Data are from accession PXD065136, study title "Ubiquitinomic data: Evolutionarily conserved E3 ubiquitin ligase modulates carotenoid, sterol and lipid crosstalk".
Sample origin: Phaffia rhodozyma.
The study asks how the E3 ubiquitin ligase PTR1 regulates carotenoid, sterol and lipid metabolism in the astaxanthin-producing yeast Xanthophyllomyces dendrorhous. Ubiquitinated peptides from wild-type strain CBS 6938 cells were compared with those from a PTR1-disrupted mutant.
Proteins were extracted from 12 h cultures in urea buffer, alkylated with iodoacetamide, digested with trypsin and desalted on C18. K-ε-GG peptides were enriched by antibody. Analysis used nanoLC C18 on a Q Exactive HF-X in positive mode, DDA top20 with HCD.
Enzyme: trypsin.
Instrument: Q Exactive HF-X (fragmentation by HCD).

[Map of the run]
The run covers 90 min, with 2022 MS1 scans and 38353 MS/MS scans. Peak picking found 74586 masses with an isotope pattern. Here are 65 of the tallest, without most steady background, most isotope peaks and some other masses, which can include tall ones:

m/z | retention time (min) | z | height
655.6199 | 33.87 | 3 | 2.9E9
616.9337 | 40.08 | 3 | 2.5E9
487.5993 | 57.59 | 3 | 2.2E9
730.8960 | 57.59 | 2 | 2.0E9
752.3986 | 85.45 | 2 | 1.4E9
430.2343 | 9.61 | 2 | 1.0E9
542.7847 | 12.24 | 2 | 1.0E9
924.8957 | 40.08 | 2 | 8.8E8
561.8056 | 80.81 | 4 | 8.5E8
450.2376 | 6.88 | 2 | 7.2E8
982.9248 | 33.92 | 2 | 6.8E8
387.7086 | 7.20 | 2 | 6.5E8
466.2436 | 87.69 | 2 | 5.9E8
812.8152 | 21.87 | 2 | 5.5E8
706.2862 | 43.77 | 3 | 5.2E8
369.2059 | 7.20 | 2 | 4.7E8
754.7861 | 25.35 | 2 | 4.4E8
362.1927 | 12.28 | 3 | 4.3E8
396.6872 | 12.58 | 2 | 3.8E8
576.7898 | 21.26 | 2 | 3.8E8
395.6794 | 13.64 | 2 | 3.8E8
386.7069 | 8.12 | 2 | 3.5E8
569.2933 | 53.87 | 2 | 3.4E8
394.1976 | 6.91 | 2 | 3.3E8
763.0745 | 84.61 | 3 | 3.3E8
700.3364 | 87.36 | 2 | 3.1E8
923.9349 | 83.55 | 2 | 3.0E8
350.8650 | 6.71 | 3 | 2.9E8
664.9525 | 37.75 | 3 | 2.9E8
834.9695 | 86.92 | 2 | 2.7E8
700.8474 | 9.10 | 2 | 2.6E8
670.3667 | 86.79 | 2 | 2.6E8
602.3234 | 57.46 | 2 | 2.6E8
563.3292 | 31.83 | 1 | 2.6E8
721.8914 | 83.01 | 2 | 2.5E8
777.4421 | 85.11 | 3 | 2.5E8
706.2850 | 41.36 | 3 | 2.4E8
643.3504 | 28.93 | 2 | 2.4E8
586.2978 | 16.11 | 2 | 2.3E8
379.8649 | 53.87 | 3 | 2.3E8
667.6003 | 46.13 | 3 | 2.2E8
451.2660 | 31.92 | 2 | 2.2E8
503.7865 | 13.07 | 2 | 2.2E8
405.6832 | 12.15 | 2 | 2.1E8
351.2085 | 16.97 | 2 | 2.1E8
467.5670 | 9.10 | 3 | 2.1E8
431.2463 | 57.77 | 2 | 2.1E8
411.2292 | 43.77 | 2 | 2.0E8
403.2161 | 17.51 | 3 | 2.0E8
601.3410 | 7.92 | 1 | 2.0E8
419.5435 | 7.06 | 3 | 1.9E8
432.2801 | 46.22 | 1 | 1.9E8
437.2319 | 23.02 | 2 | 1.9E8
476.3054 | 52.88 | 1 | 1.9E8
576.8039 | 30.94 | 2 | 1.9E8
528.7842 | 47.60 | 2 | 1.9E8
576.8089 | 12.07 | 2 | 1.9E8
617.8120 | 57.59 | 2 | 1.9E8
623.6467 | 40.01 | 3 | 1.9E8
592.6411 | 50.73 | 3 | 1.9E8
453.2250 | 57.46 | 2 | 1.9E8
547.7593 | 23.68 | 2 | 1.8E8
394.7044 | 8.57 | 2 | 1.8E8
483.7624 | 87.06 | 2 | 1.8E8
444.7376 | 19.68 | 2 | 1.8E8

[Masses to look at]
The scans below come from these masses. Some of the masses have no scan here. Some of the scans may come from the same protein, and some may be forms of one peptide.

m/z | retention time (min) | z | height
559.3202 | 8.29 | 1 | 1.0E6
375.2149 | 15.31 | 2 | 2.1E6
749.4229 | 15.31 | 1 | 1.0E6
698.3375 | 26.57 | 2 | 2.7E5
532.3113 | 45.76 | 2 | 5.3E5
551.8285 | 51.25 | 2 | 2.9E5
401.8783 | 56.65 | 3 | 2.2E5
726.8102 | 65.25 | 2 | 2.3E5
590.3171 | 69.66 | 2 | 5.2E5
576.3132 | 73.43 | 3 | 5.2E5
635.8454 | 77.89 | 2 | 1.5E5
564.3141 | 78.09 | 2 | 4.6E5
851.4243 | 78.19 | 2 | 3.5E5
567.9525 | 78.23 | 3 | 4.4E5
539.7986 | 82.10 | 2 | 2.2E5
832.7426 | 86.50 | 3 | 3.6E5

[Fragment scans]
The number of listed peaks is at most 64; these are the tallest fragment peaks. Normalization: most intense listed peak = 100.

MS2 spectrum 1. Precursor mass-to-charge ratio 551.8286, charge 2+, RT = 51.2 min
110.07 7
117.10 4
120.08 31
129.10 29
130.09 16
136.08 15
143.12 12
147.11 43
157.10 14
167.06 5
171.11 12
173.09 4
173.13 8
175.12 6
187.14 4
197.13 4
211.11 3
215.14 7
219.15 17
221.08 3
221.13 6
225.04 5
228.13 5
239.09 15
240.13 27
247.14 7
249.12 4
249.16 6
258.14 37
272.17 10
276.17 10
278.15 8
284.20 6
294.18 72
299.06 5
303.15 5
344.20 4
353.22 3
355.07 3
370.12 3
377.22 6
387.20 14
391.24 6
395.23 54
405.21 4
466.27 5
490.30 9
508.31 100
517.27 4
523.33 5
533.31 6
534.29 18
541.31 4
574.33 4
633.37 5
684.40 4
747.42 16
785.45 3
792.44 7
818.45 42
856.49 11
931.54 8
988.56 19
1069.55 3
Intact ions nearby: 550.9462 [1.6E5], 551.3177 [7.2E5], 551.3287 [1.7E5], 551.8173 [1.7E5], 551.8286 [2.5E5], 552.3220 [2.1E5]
Top candidate: LGIANK(+114.04)LMK via the M+1 peak
Est. probability: 0.99
Other possibilities: n/a
Annotated peaks:
129.10,y1-H2O
130.09,y1-NH3
143.12,a2
147.11,y1
171.11,b2
278.15,y2
284.20,b3
391.24,y3
466.27,y7^2
541.31,internal IANK(+114.04)
633.37,y4
747.42,y5
818.45,y6
931.54,y7
988.56,y8

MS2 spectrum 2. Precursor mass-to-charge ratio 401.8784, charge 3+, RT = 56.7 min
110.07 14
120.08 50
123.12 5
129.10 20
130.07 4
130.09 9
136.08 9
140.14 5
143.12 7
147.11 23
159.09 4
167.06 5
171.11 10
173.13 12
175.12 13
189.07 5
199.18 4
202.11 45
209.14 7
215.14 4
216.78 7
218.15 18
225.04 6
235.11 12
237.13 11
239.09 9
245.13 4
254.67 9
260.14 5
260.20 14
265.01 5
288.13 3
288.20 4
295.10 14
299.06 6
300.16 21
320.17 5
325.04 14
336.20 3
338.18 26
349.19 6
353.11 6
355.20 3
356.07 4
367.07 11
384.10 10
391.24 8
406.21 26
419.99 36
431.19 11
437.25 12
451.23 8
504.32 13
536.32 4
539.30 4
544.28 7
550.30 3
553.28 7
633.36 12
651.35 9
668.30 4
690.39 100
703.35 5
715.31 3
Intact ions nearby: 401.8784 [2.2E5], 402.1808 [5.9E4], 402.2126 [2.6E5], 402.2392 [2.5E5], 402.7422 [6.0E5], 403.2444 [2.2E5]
Top candidate: TVHVVDFGMAK
Est. probability: 0.99
Other possibilities: n/a
Annotated peaks:
110.07,imm. H
120.08,imm. F
129.10,y1-H2O
130.09,y1-NH3
147.11,y1
173.13,a2
218.15,y2
320.17,b3-H2O
336.20,internal VHV
338.18,b3
349.19,y3
406.21,y4
437.25,b4
451.23,internal HVVD
536.32,b5
553.28,y5
651.35,b6
668.30,y6

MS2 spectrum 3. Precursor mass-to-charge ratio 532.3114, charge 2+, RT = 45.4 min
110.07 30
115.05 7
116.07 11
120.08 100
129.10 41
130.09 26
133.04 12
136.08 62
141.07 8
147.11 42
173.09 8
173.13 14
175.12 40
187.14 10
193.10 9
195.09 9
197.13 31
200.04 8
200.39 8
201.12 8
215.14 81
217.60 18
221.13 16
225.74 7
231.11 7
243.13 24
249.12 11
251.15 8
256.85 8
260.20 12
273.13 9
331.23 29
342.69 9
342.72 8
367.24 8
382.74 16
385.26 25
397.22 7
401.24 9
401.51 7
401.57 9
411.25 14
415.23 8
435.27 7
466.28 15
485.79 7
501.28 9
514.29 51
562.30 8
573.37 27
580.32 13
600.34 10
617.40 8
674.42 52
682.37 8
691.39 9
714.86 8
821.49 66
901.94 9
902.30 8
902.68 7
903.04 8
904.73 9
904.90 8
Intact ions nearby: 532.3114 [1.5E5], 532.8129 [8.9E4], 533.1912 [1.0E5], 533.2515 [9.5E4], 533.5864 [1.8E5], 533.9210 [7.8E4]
Top candidate: ELFTK(+114.04)ALK
Est. probability: 0.99
Other possibilities: n/a
Annotated peaks:
120.08,imm. F
129.10,y1-H2O
130.09,y1-NH3
147.11,y1
215.14,a2
243.13,b2
260.20,y2
331.23,y3
397.22,internal TK(+114.04)A-H2O
411.25,y6^2
415.23,internal TK(+114.04)A
562.30,internal FTK(+114.04)A
573.37,y4
674.42,y5
821.49,y6

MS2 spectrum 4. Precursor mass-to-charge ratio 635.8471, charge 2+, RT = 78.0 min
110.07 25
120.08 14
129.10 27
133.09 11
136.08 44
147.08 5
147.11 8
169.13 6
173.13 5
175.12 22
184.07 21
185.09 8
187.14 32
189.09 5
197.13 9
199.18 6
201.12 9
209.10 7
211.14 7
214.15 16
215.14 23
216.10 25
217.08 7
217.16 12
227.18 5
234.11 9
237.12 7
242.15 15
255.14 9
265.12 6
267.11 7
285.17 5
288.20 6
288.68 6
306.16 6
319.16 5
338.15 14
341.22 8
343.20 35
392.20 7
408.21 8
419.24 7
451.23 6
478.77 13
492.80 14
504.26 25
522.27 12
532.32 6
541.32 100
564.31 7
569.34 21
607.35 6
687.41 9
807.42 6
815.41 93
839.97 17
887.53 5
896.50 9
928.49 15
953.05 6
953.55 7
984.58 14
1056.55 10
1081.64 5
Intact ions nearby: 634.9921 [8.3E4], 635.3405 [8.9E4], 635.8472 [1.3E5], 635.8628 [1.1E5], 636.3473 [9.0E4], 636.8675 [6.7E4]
Top candidate: TLQIPVDMPTR
Est. probability: 0.99
Other possibilities: n/a
Annotated peaks:
175.12,y1
187.14,a2
197.13,b2-H2O
215.14,b2
343.20,b3
408.21,y7^2
504.26,y4
815.41,y7
928.49,y8
1056.55,y9

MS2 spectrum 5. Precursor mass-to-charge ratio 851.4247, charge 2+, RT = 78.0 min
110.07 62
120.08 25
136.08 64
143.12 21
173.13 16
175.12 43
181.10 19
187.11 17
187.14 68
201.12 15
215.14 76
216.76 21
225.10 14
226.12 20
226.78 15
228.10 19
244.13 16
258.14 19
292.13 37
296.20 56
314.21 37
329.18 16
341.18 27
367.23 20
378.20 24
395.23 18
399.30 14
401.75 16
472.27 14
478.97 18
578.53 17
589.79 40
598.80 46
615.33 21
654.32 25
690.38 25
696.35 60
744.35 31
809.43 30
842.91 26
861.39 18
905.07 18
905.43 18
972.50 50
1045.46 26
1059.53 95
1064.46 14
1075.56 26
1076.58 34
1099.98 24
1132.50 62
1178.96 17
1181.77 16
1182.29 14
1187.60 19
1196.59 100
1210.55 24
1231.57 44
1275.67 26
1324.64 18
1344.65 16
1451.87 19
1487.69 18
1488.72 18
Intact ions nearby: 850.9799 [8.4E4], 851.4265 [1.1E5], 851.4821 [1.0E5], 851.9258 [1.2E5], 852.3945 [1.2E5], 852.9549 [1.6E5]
Top candidate: TLYQHSYLGYGLMR
Est. probability: 0.99
Other possibilities: n/a
Annotated peaks:
110.07,imm. H
136.08,imm. Y
175.12,y1
187.14,a2
215.14,b2
225.10,internal HS
292.13,internal YQ
378.20,b3
589.79,y10-H2O^2
598.80,y10^2
654.32,y11-NH3^2
696.35,y6
744.35,y12^2
809.43,y7
842.91,precursor-NH3^2
972.50,y8
1059.53,y9
1196.59,y10
1324.64,y11

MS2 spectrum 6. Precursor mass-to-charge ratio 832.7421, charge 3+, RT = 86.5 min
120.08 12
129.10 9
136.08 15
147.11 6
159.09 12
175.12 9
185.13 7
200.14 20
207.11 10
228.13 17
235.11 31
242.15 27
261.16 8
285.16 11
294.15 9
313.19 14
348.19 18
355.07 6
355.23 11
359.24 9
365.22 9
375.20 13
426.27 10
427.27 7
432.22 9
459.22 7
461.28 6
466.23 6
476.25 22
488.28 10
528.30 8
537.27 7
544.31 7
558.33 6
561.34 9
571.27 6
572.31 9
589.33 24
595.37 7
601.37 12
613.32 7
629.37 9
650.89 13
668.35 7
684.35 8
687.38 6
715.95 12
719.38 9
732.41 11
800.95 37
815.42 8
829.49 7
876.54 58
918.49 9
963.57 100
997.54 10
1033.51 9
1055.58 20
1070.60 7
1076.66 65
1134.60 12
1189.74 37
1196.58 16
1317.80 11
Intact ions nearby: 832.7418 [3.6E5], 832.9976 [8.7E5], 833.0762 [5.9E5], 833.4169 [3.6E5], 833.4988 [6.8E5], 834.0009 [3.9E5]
Top candidate: ALK(+114.04)STGEVEDGVYDWMLLNGGK
Est. probability: 0.90
Other possibilities: n/a
Annotated peaks:
129.10,y1-H2O
136.08,imm. Y
147.11,y1
159.09,imm. W
185.13,b2
261.16,y3
375.20,y4
427.27,b3
488.28,y5
601.37,y6
732.41,y7
918.49,y8
1033.51,y9
1196.58,y10

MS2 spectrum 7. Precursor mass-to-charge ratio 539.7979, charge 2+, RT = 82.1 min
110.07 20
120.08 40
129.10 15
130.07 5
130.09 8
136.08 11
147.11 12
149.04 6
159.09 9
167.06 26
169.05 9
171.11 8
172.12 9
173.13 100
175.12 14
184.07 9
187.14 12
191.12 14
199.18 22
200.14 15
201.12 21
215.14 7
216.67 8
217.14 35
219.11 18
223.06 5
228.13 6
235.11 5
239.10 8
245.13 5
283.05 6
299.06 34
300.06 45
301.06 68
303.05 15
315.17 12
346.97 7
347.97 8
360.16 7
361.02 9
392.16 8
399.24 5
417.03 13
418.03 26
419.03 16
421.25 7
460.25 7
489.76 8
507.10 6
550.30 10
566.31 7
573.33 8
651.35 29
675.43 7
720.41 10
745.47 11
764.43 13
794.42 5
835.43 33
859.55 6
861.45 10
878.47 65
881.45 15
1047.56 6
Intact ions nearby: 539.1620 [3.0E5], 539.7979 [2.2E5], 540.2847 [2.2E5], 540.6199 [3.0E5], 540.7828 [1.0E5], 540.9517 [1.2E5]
Top candidate: TVNLTEVFR
Est. probability: 0.99
Other possibilities: n/a
Annotated peaks:
120.08,imm. F
173.13,a2
175.12,y1
201.12,b2
315.17,b3
421.25,y3
550.30,y4
651.35,y5
764.43,y6
861.45,y7-NH3
878.47,y7

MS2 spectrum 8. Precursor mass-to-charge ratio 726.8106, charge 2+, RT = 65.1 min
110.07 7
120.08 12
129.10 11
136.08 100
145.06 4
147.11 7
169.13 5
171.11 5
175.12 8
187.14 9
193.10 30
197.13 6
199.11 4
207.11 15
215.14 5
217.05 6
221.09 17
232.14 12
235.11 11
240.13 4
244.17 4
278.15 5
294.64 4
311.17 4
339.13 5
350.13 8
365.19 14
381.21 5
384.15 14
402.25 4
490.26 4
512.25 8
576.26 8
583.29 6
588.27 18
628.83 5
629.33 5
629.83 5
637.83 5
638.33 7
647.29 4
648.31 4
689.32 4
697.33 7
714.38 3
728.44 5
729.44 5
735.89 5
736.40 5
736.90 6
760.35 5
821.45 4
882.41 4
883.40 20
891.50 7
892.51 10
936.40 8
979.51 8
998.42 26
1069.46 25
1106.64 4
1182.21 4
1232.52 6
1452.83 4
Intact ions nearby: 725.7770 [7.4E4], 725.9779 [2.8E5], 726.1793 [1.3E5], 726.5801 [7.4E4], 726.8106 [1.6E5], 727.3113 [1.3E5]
Top candidate: GYYADGENAFSMK
Est. probability: 0.99
Other possibilities: n/a
Annotated peaks:
120.08,imm. F
129.10,y1-H2O
136.08,imm. Y
147.11,y1
193.10,a2
207.11,internal YA-CO
221.09,b2
235.11,internal YA
278.15,y2
350.13,internal YAD
365.19,y3
384.15,b3
512.25,y4
583.29,y5
697.33,y6
883.40,y8
998.42,y9
1069.46,y10
1232.52,y11

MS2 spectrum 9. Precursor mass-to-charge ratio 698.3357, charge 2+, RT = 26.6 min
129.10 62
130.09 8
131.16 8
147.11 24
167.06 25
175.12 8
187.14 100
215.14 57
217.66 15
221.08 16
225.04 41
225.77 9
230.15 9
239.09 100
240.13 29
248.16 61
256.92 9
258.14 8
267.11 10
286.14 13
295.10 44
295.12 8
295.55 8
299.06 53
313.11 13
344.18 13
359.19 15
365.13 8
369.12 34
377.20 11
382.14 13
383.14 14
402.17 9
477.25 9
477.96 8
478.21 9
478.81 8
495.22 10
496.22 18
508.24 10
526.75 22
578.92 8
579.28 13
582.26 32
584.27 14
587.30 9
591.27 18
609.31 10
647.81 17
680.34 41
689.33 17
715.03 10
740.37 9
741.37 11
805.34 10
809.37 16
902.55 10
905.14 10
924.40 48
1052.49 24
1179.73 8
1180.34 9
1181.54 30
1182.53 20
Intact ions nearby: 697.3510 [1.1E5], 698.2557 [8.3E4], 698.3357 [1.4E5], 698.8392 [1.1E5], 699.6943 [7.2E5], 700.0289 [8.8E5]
Top candidate: TLEKDTEAMETK
Est. probability: 0.99
Other possibilities: n/a
Annotated peaks:
129.10,y1-H2O
130.09,y1-NH3
147.11,y1
187.14,a2
215.14,b2
230.15,y2-H2O
240.13,internal EK-H2O
248.16,y2
258.14,internal EK
344.18,b3
359.19,y3-H2O
377.20,y3
508.24,y4
526.75,y9^2
579.28,y5
582.26,y10-H2O^2
587.30,b5
591.27,y10^2
647.81,y11^2
689.33,precursor-H2O^2
809.37,y7
924.40,y8
1052.49,y9
1181.54,y10

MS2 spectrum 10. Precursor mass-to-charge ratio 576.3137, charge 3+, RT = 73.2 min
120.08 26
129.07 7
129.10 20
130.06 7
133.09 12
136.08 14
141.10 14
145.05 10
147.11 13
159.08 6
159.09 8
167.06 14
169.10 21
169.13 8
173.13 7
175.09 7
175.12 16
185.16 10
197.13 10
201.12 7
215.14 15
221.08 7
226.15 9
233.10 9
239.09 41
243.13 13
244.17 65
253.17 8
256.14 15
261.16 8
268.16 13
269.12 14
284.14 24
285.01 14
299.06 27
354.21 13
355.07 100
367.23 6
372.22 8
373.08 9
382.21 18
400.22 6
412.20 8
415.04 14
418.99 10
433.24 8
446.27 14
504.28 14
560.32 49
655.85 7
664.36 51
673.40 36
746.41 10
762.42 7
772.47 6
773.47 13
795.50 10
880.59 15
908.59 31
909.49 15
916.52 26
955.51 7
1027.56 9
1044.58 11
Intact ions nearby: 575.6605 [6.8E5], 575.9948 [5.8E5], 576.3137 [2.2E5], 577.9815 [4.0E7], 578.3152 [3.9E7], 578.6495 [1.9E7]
Top candidate: GATGLPWQGLK(+114.04)AATNK
Est. probability: 0.99
Other possibilities: n/a
Annotated peaks:
129.07,b2
129.10,y1-H2O
147.11,y1
159.09,imm. W
261.16,y2
268.16,internal GLP
269.12,b4-H2O
372.22,a5
382.21,b5-H2O
400.22,b5
412.20,internal PWQ
433.24,y4
504.28,y5
655.85,y11-NH3^2
664.36,y11^2
746.41,y6
916.52,y8
1027.56,y9-NH3
1044.58,y9

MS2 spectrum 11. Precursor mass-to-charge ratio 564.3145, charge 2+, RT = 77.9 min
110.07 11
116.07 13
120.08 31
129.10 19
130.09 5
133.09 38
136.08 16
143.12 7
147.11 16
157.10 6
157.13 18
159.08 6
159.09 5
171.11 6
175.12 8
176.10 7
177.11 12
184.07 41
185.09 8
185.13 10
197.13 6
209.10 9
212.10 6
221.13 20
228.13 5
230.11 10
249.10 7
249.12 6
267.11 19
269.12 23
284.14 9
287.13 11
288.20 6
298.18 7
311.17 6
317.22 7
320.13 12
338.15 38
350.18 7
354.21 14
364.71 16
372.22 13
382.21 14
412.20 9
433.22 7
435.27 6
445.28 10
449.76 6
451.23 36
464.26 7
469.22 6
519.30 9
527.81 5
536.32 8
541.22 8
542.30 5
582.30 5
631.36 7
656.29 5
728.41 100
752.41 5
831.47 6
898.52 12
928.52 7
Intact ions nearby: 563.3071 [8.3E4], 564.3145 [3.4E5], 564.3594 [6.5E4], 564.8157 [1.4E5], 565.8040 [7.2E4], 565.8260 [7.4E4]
Compared with scan 10, the neutral mass is about 599.30 Da lighter. The peaks in common include that scan's y1. Moved by the same mass, divided by the ion's charge: scan 10's y8 to 317.22 (y3 here), y9 to 445.28 (y4 here), y11^2 to 364.71 (y6^2 here).
Top candidate: GATGLPWQGLK
Est. probability: 0.99
Other possibilities: n/a
Annotated peaks:
129.10,y1-H2O
130.09,y1-NH3
147.11,y1
159.09,imm. W
212.10,b3-H2O
230.11,b3
269.12,b4-H2O
287.13,b4
317.22,y3
364.71,y6^2
382.21,b5-H2O
412.20,internal PWQ
445.28,y4
449.76,y8^2
469.22,internal PWQG
582.30,internal PWQGL
631.36,y5
728.41,y6
898.52,y8

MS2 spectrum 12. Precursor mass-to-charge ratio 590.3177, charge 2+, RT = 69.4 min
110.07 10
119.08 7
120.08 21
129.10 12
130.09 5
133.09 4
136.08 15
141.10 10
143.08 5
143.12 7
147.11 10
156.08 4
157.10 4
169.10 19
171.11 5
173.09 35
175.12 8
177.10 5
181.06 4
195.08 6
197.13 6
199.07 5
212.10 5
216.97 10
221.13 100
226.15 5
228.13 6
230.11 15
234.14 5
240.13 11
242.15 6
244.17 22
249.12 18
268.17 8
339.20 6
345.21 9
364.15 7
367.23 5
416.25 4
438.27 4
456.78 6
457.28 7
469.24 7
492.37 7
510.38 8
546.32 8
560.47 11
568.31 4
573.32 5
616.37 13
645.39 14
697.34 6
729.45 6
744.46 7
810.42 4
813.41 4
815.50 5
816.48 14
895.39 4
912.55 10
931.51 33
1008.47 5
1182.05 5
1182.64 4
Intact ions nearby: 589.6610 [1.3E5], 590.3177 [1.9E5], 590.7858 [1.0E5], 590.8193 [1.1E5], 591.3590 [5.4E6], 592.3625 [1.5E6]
Top candidate: TFDSLSLATPK
Est. probability: 0.99
Other possibilities: n/a
Annotated peaks:
120.08,imm. F
129.10,y1-H2O
130.09,y1-NH3
147.11,y1
173.09,internal AT
221.13,a2
226.15,y2-H2O
244.17,y2
249.12,b2
345.21,y3
364.15,b3
416.25,y4
616.37,y6
729.45,y7
816.48,y8
931.51,y9

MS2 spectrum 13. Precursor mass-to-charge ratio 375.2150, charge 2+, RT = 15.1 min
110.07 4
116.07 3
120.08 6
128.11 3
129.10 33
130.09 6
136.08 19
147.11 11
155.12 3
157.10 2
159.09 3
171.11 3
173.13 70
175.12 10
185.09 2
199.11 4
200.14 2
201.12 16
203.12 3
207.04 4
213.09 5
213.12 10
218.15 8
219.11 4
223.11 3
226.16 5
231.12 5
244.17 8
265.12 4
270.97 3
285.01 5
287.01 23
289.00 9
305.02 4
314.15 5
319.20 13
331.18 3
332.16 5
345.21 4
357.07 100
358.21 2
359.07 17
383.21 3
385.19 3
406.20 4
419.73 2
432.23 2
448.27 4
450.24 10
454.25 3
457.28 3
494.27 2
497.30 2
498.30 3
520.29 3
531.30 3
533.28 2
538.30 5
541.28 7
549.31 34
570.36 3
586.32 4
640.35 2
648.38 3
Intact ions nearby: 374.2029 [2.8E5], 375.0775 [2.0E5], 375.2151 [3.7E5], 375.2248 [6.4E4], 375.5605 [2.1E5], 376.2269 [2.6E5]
Top candidate: TVVMTAK
Est. probability: 0.99
Other possibilities: n/a
Annotated peaks:
129.10,y1-H2O
130.09,y1-NH3
147.11,y1
173.13,a2
200.14,y2-H2O
201.12,b2
218.15,y2
314.15,internal VMT-H2O
319.20,y3
332.16,internal VMT
432.23,y4-H2O
450.24,y4
531.30,y5-H2O
549.31,y5
648.38,y6
Probably mixed in: TPSPTVSAAHR, charge 3, m/z 375.20; its peaks: y1 175.12, b2 199.11, y3 383.21, y4 454.25, y5 541.28, y6 640.35

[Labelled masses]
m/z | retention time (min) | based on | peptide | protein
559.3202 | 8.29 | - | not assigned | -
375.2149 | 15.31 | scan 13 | TVVMTAK | Conserved oligomeric Golgi complex subunit 6 (A0A0F7SJ36)
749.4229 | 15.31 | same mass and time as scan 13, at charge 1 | TVVMTAK | Conserved oligomeric Golgi complex subunit 6 (A0A0F7SJ36)
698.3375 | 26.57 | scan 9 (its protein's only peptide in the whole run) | TLEKDTEAMETK | Prefoldin subunit 4 (A0A0F7SMZ6) (rests on one peptide)
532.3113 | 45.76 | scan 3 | ELFTK(+114.04)ALK | Conserved oligomeric Golgi complex subunit 6 (A0A0F7SJ36)
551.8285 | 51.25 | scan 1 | LGIANK(+114.04)LMK via the M+1 peak | Acyl-n-acyltransferase (A0A0F7SS71)
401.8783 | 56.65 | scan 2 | TVHVVDFGMAK | Conserved oligomeric Golgi complex subunit 6 (A0A0F7SJ36)
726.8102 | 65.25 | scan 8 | GYYADGENAFSMK | Acyl-n-acyltransferase (A0A0F7SS71)
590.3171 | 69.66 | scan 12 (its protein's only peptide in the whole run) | TFDSLSLATPK | CUE domain-containing protein (A0A0F7SIT4) (rests on one peptide)
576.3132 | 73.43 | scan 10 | GATGLPWQGLK(+114.04)AATNK | Conserved oligomeric Golgi complex subunit 6 (A0A0F7SJ36)
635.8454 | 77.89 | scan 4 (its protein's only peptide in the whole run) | TLQIPVDMPTR | Putative transmembrane protein (A0A0F7SY83) (rests on one peptide)
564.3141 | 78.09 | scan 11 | GATGLPWQGLK | Conserved oligomeric Golgi complex subunit 6 (A0A0F7SJ36)
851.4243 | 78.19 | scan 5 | TLYQHSYLGYGLMR | aspartate kinase (A0A0F7SRJ3)
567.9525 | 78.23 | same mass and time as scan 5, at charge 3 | TLYQHSYLGYGLMR | aspartate kinase (A0A0F7SRJ3)
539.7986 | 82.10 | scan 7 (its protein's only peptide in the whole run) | TVNLTEVFR | PIF1 (rests on one peptide)
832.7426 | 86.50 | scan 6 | ALK(+114.04)STGEVEDGVYDWMLLNGGK | Conserved oligomeric Golgi complex subunit 6 (A0A0F7SJ36)

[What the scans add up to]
- Scans 1 and 8: 2 peptides of Acyl-n-acyltransferase (A0A0F7SS71, Phaffia rhodozyma). These scans cover residues 73-81 and 125-137 of its 140 residues.
- Scans 2, 3, 6, 10, 11 and 13: 6 peptides of Conserved oligomeric Golgi complex subunit 6 (A0A0F7SJ36, Phaffia rhodozyma). These scans cover residues 894-900, 936-946, 1001-1016 and 1065-1091 of its 1255 residues.